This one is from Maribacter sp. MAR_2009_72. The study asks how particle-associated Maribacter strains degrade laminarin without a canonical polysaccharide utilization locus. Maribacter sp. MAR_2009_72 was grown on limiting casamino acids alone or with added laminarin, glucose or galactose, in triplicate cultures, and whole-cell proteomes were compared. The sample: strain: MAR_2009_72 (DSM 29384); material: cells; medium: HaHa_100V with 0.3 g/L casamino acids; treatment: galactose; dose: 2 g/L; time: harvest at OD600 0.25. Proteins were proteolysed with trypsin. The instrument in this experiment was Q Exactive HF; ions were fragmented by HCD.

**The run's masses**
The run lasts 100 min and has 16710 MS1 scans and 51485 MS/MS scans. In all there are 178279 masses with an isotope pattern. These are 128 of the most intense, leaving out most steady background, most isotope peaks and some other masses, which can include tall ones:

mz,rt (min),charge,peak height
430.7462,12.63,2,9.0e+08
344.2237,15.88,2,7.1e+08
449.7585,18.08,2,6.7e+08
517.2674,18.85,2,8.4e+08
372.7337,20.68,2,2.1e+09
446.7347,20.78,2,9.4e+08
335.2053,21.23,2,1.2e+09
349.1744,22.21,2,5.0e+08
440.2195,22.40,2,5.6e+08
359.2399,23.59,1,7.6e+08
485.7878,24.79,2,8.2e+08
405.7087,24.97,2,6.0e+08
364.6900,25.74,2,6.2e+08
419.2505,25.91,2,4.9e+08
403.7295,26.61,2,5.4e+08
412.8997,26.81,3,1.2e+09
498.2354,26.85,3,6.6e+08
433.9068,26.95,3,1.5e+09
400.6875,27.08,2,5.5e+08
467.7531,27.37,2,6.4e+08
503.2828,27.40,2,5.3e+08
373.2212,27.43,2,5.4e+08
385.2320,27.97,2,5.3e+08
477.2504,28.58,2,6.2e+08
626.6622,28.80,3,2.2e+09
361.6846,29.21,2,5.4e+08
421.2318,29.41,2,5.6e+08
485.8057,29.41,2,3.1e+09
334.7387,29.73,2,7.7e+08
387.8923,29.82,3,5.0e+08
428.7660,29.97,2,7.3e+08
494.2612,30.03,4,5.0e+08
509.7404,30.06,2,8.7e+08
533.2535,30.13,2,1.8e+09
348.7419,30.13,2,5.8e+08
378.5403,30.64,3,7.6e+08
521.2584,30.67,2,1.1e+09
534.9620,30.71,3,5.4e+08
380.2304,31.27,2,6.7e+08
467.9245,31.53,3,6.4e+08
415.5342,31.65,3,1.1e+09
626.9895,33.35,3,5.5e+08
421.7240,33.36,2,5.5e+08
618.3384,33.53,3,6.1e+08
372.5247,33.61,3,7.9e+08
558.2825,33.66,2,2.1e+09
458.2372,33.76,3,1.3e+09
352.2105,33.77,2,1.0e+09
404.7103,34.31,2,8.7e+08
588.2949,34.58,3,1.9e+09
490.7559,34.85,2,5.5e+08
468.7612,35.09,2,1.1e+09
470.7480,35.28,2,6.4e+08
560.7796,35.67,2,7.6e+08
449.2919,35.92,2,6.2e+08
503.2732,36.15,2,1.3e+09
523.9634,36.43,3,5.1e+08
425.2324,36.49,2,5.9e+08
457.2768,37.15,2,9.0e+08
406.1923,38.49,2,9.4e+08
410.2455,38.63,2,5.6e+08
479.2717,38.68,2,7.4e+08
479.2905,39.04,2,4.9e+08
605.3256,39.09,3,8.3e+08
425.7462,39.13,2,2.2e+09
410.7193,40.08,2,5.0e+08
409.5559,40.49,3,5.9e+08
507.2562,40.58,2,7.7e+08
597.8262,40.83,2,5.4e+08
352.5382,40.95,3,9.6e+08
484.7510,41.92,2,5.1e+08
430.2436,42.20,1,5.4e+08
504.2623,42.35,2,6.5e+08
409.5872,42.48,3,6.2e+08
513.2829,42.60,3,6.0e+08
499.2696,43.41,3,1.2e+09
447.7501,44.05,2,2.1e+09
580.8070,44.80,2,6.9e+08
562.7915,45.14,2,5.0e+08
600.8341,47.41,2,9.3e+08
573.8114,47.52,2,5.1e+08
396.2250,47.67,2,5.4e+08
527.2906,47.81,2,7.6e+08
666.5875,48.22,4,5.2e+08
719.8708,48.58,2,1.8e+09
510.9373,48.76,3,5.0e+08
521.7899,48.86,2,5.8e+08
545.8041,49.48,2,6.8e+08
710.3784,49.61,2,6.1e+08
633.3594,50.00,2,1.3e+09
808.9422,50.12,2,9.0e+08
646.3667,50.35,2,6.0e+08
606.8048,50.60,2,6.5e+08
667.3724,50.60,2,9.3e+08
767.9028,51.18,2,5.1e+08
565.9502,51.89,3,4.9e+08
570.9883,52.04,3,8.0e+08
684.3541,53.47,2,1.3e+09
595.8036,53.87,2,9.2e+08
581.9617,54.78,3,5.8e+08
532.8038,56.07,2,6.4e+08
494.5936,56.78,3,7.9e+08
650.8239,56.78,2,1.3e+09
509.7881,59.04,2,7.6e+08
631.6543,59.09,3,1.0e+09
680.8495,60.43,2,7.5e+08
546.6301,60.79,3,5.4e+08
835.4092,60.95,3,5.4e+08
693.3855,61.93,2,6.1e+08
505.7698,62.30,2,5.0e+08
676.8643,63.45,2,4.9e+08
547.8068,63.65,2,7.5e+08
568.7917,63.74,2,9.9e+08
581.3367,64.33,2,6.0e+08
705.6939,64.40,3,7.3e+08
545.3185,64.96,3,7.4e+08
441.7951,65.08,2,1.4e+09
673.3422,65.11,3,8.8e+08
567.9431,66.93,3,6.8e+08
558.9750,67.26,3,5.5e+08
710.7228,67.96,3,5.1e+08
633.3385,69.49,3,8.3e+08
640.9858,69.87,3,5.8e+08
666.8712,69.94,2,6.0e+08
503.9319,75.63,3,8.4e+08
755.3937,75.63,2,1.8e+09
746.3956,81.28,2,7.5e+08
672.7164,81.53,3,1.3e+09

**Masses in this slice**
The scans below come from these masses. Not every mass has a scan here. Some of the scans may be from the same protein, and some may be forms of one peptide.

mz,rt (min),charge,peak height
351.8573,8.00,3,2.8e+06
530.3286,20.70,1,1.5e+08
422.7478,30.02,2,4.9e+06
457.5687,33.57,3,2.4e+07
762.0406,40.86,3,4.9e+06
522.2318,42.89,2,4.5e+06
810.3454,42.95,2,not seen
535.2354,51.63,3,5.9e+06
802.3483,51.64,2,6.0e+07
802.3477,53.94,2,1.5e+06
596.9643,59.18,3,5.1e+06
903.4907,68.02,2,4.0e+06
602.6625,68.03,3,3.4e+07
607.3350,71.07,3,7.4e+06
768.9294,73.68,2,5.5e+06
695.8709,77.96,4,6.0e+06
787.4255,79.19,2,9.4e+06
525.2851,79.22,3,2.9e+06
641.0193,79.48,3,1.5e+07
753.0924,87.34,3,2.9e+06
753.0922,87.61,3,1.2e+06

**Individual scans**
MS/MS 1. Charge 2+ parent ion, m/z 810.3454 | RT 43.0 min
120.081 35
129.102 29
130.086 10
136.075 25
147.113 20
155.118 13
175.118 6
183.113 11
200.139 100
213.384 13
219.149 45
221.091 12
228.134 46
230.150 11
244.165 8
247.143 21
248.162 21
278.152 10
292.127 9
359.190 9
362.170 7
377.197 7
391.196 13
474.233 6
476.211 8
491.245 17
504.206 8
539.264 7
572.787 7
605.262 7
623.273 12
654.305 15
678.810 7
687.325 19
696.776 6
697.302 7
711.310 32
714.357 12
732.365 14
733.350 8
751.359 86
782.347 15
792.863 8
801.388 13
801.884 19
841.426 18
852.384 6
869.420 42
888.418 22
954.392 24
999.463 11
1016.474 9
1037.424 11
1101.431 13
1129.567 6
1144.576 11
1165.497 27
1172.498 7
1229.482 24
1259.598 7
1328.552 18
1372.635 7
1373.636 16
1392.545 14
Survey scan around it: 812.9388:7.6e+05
Best candidate: NIYGAM[Oxidation]GDNENFMK (0.99)
Fragment assignments: 120.081 = immonium F, 129.102 = y1-H2O, 130.086 = y1-NH3, 136.075 = immonium Y, 147.113 = y1, 200.139 = a2, 228.134 = b2, 278.152 = y2, 292.127 = internal YGA, 391.196 = b3, 539.264 = y4, 696.776 = y12++, 782.347 = y6, 954.392 = y8, 1101.431 = y9, 1165.497 = y11-CH4SO, 1229.482 = y11, 1328.552 = y12-CH4SO, 1392.545 = y12

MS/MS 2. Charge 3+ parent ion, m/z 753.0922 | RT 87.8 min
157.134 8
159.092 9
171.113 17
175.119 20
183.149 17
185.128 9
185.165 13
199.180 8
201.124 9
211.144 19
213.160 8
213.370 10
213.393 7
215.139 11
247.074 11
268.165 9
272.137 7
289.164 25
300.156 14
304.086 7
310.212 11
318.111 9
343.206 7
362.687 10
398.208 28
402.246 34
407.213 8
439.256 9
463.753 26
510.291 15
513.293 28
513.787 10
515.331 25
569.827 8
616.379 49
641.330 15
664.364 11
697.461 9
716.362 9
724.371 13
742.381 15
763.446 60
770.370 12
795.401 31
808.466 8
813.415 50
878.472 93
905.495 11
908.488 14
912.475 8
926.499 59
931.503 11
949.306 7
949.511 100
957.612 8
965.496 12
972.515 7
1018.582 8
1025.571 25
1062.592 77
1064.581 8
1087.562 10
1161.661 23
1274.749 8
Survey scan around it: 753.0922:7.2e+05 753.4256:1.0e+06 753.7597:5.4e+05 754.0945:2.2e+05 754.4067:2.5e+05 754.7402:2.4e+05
Best candidate: AVPIVEAMTALVLADFTLINR (0.98)
Fragment assignments: 157.134 = internal AL-CO, 171.113 = b2, 175.119 = y1, 183.149 = internal PI-CO, 185.128 = internal AL, 185.165 = internal IV-CO, 211.144 = internal PI, 213.160 = internal IV, 215.139 = internal TL, 268.165 = b3, 272.137 = y2-NH3, 289.164 = y2, 300.156 = internal VEA, 310.212 = internal VPI, 402.246 = y3, 439.256 = internal PIVE, 510.291 = internal PIVEA, 515.331 = y4, 616.379 = y5, 641.330 = internal PIVEAM, 763.446 = y6, 878.472 = y7, 912.475 = b9, 931.503 = y8-H2O, 949.511 = y8, 1062.592 = y9, 1161.661 = y10, 1274.749 = y11

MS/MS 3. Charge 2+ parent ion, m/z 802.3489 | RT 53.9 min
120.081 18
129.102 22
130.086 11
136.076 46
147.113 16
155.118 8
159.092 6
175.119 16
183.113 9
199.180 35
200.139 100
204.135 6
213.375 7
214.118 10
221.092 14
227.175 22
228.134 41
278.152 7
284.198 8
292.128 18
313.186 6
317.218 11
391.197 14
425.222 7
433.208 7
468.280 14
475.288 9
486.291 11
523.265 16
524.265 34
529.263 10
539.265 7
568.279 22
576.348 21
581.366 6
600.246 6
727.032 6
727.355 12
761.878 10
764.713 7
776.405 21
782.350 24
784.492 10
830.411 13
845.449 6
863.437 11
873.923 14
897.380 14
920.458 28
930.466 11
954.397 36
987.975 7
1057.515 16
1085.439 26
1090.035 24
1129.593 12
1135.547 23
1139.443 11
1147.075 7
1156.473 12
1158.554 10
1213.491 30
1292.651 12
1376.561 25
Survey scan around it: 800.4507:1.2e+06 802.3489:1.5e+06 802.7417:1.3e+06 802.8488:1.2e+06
Against scan 1, this peptide measures about 15.99 Da lighter. Shared peaks include that scan's b2, b3, y1, y2, y4, y6 and y8. Moved by the same mass: scan 1's y9 to 1085.439, y11 to 1213.491, y12 to 1376.561.
Best candidate: NIYGAMGDNENFMK (0.99)
Fragment assignments: 120.081 = immonium F, 129.102 = y1-H2O, 130.086 = y1-NH3, 136.076 = immonium Y, 147.113 = y1, 200.139 = a2, 221.092 = internal YG, 228.134 = b2, 278.152 = y2, 292.128 = internal YGA, 391.197 = b3, 425.222 = y3, 539.265 = y4, 782.350 = y6, 897.380 = y7, 954.397 = y8, 1085.439 = y9, 1139.443 = y10-NH3, 1156.473 = y10, 1213.491 = y11, 1376.561 = y12
Probably mixed in: ILGFDLSHGGHLTHGSPVNFSGR/3 at m/z 802.41, with 175.119 = y1, 227.175 = b2, 284.198 = b3, 776.405 = y7, 863.437 = y8, 920.458 = y9, 1057.515 = y10

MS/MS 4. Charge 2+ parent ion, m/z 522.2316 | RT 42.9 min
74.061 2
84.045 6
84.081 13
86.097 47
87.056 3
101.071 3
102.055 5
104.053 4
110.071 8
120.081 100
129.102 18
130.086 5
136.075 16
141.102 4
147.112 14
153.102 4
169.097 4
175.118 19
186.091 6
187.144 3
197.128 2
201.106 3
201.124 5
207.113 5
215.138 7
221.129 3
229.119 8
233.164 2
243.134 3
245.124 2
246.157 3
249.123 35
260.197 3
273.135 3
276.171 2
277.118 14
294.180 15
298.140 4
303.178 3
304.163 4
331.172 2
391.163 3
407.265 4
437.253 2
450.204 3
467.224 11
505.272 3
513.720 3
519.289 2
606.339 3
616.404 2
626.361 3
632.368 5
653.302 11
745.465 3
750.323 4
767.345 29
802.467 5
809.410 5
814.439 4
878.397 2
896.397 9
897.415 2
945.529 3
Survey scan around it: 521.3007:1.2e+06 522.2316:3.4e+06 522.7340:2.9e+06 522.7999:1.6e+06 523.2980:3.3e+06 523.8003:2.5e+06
Best candidate: FENWYER (0.99)
Fragment assignments: 84.045 = immonium E-H2O, 87.056 = immonium N, 102.055 = immonium E, 120.081 = immonium F, 136.075 = immonium Y, 175.118 = y1, 249.123 = a2, 277.118 = b2, 304.163 = y2, 391.163 = b3, 450.204 = y3-NH3, 467.224 = y3, 513.720 = prec-NH3++, 653.302 = y4, 750.323 = y5-NH3, 767.345 = y5, 896.397 = y6

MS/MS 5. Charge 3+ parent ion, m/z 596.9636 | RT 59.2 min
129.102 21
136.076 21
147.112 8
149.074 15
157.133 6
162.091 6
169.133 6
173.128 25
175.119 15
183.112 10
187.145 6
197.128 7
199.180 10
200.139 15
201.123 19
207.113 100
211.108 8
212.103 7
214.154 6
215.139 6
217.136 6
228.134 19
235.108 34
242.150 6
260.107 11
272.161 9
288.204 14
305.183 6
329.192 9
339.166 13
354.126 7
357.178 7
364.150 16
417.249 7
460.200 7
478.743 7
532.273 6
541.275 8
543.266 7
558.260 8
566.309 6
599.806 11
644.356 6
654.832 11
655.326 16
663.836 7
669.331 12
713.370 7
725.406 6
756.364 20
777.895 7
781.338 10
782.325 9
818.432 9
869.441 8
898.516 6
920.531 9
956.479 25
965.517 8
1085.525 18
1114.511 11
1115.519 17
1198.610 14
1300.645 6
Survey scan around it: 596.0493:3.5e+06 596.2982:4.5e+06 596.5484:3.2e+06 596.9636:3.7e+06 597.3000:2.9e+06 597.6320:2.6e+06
Best candidate: SFEVQLESLSHDELR (0.99)
Fragment assignments: 173.128 = internal SL-CO, 175.119 = y1, 183.112 = internal SL-H2O, 200.139 = internal VQ-CO, 201.123 = internal SL, 207.113 = a2, 214.154 = internal QL-CO, 228.134 = internal VQ, 235.108 = b2, 242.150 = internal QL, 288.204 = y2, 339.166 = internal EVQ-H2O, 357.178 = internal EVQ, 364.150 = b3, 417.249 = y3, 478.743 = y8++, 532.273 = y4, 543.266 = y9++, 599.806 = y10++, 654.832 = y11-H2O++, 655.326 = y11-NH3++, 663.836 = y11++, 669.331 = y5, 713.370 = y12++, 756.364 = y6, 777.895 = y13++, 869.441 = y7, 956.479 = y8, 1085.525 = y9, 1198.610 = y10

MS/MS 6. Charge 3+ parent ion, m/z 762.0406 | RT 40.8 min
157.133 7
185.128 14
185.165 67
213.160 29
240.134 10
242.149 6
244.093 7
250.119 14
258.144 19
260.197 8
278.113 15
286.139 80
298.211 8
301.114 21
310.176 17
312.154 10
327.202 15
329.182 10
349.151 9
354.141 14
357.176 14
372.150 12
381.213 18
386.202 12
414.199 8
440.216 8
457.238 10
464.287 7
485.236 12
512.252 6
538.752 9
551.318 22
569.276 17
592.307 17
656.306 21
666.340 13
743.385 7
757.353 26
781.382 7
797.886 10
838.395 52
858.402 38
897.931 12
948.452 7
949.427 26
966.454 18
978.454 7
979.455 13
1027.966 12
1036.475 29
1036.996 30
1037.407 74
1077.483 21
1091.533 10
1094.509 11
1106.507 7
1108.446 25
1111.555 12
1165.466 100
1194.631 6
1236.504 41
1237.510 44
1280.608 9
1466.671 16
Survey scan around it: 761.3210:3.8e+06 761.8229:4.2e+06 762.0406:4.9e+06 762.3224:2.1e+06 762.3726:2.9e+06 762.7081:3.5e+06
Best candidate: IVNYAEKGESVQQGDDSGFIK (0.99)
Fragment assignments: 185.165 = a2, 213.160 = b2, 260.197 = y2, 301.114 = internal QGD, 310.176 = b3-NH3, 327.202 = b3, 329.182 = internal AEK, 349.151 = internal NYA, 386.202 = internal AEKG, 464.287 = y4, 538.752 = y10-H2O++, 551.318 = y5, 666.340 = y6, 781.382 = y7, 797.886 = y15++, 838.395 = y8, 858.402 = b16-H2O++, 897.931 = y17++, 948.452 = y9-H2O, 949.427 = y9-NH3, 966.454 = y9, 979.455 = y18++, 1027.966 = y19-NH3++, 1036.475 = y19++, 1077.483 = y10-NH3, 1091.533 = b10, 1094.509 = y10, 1280.608 = y12, 1466.671 = y14

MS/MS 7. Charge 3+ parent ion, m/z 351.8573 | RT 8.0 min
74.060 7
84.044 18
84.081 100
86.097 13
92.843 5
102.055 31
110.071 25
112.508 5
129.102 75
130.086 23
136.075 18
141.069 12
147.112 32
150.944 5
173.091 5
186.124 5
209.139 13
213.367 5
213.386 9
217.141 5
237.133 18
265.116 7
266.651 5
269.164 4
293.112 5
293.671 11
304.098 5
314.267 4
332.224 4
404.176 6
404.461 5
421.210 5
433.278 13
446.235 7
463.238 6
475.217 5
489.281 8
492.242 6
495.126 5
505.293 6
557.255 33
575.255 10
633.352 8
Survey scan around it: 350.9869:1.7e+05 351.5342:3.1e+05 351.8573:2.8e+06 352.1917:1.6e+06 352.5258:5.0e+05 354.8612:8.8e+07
Best candidate: KYEAETGKK (0.99)
Fragment assignments: 74.060 = y1++, 84.044 = immonium E-H2O, 84.081 = immonium K-NH3, 102.055 = immonium E, 129.102 = y1-H2O, 130.086 = y1-NH3, 136.075 = immonium Y, 147.112 = y1, 217.141 = y4++, 332.224 = y3, 404.176 = b3-NH3, 421.210 = b3, 433.278 = y4, 463.238 = y8++, 475.217 = b4-NH3, 492.242 = b4, 633.352 = y6

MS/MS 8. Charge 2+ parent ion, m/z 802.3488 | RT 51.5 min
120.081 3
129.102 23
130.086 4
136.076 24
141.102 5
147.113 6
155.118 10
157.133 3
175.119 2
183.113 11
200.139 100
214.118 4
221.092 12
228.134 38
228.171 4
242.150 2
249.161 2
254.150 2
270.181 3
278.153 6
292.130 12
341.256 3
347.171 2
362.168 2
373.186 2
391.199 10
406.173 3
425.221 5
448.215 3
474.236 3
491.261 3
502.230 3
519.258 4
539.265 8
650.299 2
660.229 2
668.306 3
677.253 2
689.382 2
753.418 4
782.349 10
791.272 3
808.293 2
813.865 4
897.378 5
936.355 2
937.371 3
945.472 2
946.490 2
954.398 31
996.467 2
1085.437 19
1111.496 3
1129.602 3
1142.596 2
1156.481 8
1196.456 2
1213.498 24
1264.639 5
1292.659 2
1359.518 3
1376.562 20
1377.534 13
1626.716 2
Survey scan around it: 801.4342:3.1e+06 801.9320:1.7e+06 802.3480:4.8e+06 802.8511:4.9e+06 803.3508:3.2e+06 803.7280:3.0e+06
Same precursor as scan 3, but 2 min earlier. Shared peaks include that scan's y4, y6, y7, y8, y9, y10, y11 and y12.
Best candidate: NIYGAMGDNENFMK (0.99)
Fragment assignments: 120.081 = immonium F, 129.102 = y1-H2O, 130.086 = y1-NH3, 136.076 = immonium Y, 147.113 = y1, 200.139 = a2, 221.092 = internal YG, 228.134 = b2, 278.153 = y2, 292.130 = internal YGA, 373.186 = b3-H2O, 391.199 = b3, 425.221 = y3, 448.215 = b4, 491.261 = a5, 502.230 = b5-NH3, 519.258 = b5, 539.265 = y4, 650.299 = b6, 668.306 = y5, 782.349 = y6, 897.378 = y7, 937.371 = y8-NH3, 954.398 = y8, 1085.437 = y9, 1156.481 = y10, 1213.498 = y11, 1376.562 = y12

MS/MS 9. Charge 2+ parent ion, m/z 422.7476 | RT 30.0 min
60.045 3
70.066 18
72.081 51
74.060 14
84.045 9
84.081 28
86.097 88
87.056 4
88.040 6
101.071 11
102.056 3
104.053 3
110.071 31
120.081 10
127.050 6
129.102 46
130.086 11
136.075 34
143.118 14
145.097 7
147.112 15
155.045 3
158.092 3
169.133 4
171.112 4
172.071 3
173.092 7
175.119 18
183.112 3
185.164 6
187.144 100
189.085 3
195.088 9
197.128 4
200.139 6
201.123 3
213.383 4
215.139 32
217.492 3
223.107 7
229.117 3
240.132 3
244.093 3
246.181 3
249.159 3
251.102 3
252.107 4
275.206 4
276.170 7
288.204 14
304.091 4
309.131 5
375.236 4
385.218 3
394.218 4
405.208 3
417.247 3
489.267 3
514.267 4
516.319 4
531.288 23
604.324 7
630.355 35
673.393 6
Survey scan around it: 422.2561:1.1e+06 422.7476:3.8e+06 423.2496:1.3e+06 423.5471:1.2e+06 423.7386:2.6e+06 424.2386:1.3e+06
Best candidate: TLVNEIR (0.98)
Fragment assignments: 72.081 = immonium V, 74.060 = a1, 84.045 = immonium E-H2O, 86.097 = immonium L/I, 87.056 = immonium N, 102.056 = immonium E, 158.092 = y1-NH3, 175.119 = y1, 187.144 = a2, 197.128 = b2-H2O, 215.139 = b2, 244.093 = internal NE, 288.204 = y2, 417.247 = y3, 514.267 = y4-NH3, 531.288 = y4, 630.355 = y5

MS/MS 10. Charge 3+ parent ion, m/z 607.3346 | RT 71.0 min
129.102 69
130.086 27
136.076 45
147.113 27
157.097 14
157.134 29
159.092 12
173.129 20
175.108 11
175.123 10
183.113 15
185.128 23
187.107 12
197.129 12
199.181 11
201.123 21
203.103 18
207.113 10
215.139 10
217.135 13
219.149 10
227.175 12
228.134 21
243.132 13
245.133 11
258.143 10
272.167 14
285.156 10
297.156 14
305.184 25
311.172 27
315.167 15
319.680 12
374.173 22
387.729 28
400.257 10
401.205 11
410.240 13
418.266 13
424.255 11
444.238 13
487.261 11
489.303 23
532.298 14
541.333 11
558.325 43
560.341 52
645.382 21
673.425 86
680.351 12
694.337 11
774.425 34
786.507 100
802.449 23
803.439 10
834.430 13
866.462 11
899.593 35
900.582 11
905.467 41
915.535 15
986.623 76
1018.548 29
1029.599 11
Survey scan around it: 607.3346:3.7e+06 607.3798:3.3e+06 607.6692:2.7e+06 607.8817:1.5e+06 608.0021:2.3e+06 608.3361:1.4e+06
Best candidate: TTIKNPFLMELLE[Methyl]EK (0.65); TTIKNPFLMELLEE[Methyl]K (0.25)
Too few site-determining ions to place the modification firmly.
Fragment assignments, assuming the first: 129.102 = y1-H2O, 130.086 = y1-NH3, 147.113 = y1, 175.108 = a2, 203.103 = b2, 258.143 = y2-H2O, 319.680 = b6-NH3++, 374.173 = internal LME, 401.205 = y3-H2O, 487.261 = internal LMEL, 532.298 = y4, 558.325 = b5, 645.382 = y5, 680.351 = y11-NH3++, 774.425 = y6, 802.449 = b7, 905.467 = y7, 915.535 = b8, 1018.548 = y8

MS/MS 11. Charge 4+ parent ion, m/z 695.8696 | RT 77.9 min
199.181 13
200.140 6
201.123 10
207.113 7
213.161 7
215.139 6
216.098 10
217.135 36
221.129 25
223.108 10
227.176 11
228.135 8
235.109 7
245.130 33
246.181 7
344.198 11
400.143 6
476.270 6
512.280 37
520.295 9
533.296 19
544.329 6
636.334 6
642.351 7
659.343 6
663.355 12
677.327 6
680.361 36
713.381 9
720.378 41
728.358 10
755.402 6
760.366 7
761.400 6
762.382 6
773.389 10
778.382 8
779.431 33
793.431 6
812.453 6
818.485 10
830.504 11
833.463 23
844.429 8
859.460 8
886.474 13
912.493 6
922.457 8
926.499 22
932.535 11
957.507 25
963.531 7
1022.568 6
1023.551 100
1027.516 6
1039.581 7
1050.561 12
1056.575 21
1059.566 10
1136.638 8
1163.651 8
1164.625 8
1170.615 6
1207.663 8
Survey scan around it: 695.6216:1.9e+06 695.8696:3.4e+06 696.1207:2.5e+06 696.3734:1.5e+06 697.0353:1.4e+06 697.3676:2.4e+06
Best candidate: unidentified
A peptide near this m/z would explain some peaks: QVVDKGIEVAIVIGGGNIFR/3 at m/z 695.40, with 228.135 = b2, 663.355 = y6, 720.378 = y7, 833.463 = y8, 932.535 = y9, 1039.581 = b10

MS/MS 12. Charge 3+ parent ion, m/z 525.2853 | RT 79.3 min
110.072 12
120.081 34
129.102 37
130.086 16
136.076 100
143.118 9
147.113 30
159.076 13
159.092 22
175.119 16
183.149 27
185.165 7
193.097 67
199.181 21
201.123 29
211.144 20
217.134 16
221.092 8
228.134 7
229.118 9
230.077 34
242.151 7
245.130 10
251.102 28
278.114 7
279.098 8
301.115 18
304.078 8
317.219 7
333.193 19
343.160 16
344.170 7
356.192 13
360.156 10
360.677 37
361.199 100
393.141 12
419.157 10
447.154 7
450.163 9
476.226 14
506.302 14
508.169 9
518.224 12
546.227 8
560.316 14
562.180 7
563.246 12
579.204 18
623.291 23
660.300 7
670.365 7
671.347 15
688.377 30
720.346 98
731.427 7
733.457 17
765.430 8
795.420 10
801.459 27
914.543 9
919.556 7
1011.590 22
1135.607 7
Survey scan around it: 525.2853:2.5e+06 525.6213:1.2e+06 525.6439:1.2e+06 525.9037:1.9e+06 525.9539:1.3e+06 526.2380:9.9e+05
Best candidate: GYNDLPLLQNLWK (0.99)
Fragment assignments: 129.102 = y1-H2O, 130.086 = y1-NH3, 136.076 = immonium Y, 147.113 = y1, 159.092 = immonium W, 193.097 = a2, 221.092 = b2, 333.193 = y2, 343.160 = internal NDL, 356.192 = internal LQN, 450.163 = b4, 506.302 = y8++, 546.227 = b5-NH3, 560.316 = y4, 563.246 = b5, 660.300 = b6, 671.347 = y5-NH3, 688.377 = y5, 801.459 = y6, 914.543 = y7, 1011.590 = y8
Probably mixed in: DYNDAYLPFDWR/3 at m/z 525.57, with 175.119 = y1, 279.098 = b2, 361.199 = y2, 393.141 = b3, 476.226 = y3, 508.169 = b4, 579.204 = b5, 623.291 = y4, 720.346 = y5

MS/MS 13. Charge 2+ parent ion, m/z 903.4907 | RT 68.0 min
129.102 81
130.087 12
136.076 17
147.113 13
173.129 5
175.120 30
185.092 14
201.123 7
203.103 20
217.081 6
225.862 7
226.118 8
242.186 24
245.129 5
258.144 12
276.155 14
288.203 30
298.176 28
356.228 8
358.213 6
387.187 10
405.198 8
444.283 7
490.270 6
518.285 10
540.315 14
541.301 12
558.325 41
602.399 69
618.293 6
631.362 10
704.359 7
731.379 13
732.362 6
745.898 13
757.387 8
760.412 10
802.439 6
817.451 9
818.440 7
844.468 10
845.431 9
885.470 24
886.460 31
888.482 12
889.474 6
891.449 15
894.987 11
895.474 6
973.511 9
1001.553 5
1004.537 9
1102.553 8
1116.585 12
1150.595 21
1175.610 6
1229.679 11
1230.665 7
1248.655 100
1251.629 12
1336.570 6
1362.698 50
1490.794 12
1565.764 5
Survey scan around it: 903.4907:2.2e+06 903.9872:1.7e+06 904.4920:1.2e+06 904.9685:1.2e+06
Best candidate: TTIKNPFLMELLEEK (0.99)
Fragment assignments: 129.102 = y1-H2O, 130.087 = y1-NH3, 147.113 = y1, 185.092 = b2-H2O, 203.103 = b2, 242.186 = internal IK, 245.129 = internal PF, 258.144 = y2-H2O, 276.155 = y2, 298.176 = b3-H2O, 356.228 = internal IKN, 358.213 = internal PFL, 387.187 = y3-H2O, 405.198 = y3, 444.283 = b4, 518.285 = y4, 540.315 = b5-H2O, 541.301 = b5-NH3, 558.325 = b5, 618.293 = internal PFLME, 631.362 = y5, 731.379 = internal PFLMEL, 745.898 = y12++, 760.412 = y6, 802.439 = b7, 891.449 = y7, 894.987 = prec-NH3++, 1004.537 = y8, 1175.610 = b10, 1248.655 = y10, 1362.698 = y11, 1490.794 = y12

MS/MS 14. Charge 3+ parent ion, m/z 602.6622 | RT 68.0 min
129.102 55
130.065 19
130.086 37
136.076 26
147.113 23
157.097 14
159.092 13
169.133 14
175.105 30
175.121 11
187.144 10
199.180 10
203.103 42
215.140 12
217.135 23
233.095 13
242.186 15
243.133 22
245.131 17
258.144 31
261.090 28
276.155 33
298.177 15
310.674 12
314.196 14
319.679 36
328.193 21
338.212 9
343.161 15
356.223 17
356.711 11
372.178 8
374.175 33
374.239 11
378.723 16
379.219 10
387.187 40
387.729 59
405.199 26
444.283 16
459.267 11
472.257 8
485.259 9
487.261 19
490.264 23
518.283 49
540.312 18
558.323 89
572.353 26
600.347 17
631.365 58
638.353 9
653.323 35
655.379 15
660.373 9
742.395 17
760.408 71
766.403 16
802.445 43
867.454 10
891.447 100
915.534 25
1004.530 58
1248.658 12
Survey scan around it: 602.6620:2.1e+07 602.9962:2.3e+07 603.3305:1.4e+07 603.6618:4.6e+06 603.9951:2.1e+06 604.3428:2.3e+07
Same neutral mass as scan 13, at another charge and at about the same time. Recurring here: that scan's y2, y3, y4, y5, y6, y7, y8 and y10.
Best candidate: TTIKNPFLMELLEEK (0.99)
Fragment assignments: 129.102 = y1-H2O, 130.086 = y1-NH3, 147.113 = y1, 175.105 = a2, 187.144 = internal TI-CO, 203.103 = b2, 215.140 = internal TI, 217.135 = internal LM-CO, 233.095 = internal ME-CO, 242.186 = internal IK, 243.133 = internal EL, 245.131 = internal LM, 258.144 = y2-H2O, 261.090 = internal ME, 276.155 = y2, 298.177 = b3-H2O, 319.679 = b6-NH3++, 328.193 = b6++, 372.178 = internal LEE, 374.175 = internal LME, 387.187 = y3-H2O, 405.199 = y3, 444.283 = b4, 472.257 = internal NPFL, 485.259 = internal ELLE, 487.261 = internal LMEL, 518.283 = y4, 540.312 = b5-H2O, 558.323 = b5, 631.365 = y5, 638.353 = b6-NH3, 655.379 = b6, 742.395 = y6-H2O, 760.408 = y6, 802.445 = b7, 891.447 = y7, 915.534 = b8, 1004.530 = y8, 1248.658 = y10

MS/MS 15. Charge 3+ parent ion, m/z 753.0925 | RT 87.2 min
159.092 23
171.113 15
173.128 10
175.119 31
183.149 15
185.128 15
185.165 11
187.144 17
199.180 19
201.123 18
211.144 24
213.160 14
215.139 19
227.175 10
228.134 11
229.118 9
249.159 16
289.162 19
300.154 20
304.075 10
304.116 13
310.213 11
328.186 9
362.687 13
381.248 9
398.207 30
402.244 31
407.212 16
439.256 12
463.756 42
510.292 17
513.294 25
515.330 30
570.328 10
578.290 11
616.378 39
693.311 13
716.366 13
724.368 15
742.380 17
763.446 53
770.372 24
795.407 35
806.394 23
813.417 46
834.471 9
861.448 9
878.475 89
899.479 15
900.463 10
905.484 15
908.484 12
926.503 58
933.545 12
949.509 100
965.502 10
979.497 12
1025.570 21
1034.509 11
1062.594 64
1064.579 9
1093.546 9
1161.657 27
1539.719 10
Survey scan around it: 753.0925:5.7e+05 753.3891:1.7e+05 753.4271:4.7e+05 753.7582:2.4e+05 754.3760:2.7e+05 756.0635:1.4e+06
The same precursor as scan 2. The peaks in common include that scan's y3, y4, y5, y6, y7, y8, y9 and y10.
Best candidate: AVPIVEAMTALVLADFTLINR (0.98)
Fragment assignments: 171.113 = b2, 175.119 = y1, 289.162 = y2, 300.154 = internal VEA, 310.213 = internal VPI, 381.248 = b4, 402.244 = y3, 439.256 = internal PIVE, 510.292 = internal PIVEA, 515.330 = y4, 616.378 = y5, 763.446 = y6, 861.448 = y7-NH3, 878.475 = y7, 949.509 = y8, 1062.594 = y9, 1161.657 = y10

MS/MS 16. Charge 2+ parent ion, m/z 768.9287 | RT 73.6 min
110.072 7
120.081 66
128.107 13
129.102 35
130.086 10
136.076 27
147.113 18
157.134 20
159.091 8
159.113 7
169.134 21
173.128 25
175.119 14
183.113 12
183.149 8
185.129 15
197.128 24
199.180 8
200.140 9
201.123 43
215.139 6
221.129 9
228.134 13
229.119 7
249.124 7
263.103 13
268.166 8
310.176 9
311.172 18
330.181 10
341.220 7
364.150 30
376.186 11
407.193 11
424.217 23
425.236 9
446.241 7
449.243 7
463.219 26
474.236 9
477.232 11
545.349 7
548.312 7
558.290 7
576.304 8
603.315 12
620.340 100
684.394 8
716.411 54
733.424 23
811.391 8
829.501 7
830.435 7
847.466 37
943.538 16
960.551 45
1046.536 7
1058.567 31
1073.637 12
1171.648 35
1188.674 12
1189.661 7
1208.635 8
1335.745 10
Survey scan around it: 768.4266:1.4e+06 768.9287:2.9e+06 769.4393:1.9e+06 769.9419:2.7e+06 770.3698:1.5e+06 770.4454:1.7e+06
Best candidate: VTFDILNLPVNYK selected as M+1 (0.99)
Fragment assignments: 120.081 = immonium F, 129.102 = y1-H2O, 130.086 = y1-NH3, 136.076 = immonium Y, 147.113 = y1, 169.134 = internal PV-CO, 173.128 = a2, 183.113 = b2-H2O, 197.128 = internal PV, 200.140 = internal LN-CO, 201.123 = b2, 221.129 = internal TF-CO, 228.134 = internal LN, 229.119 = internal DI, 249.124 = internal TF, 263.103 = internal FD, 310.176 = y2, 311.172 = internal PVN, 330.181 = b3-H2O, 341.220 = internal ILN, 364.150 = internal TFD, 376.186 = internal FDI, 407.193 = y3-NH3, 424.217 = y3, 463.219 = b4, 474.236 = internal PVNY, 477.232 = internal TFDI, 558.290 = b5-H2O, 576.304 = b5, 603.315 = y5-NH3, 620.340 = y5, 733.424 = y6, 830.435 = y7-NH3, 847.466 = y7, 960.551 = y8, 1073.637 = y9

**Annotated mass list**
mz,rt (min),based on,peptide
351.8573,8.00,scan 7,KYEAETGKK
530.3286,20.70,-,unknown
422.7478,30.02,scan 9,TLVNEIR
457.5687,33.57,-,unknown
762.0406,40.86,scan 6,IVNYAEKGESVQQGDDSGFIK
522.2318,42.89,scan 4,FENWYER
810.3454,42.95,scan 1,NIYGAM[Oxidation]GDNENFMK
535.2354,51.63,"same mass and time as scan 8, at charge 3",NIYGAMGDNENFMK
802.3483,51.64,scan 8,NIYGAMGDNENFMK
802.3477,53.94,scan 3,NIYGAMGDNENFMK
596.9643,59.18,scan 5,SFEVQLESLSHDELR
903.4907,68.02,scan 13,TTIKNPFLMELLEEK
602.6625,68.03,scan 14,TTIKNPFLMELLEEK
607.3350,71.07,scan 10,TTIKNPFLMELLE[Methyl]EK (site uncertain)
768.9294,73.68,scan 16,VTFDILNLPVNYK selected as M+1
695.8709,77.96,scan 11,unknown
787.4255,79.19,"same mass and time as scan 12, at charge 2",GYNDLPLLQNLWK
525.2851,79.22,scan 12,GYNDLPLLQNLWK
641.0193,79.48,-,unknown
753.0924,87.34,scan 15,AVPIVEAMTALVLADFTLINR
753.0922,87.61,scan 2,AVPIVEAMTALVLADFTLINR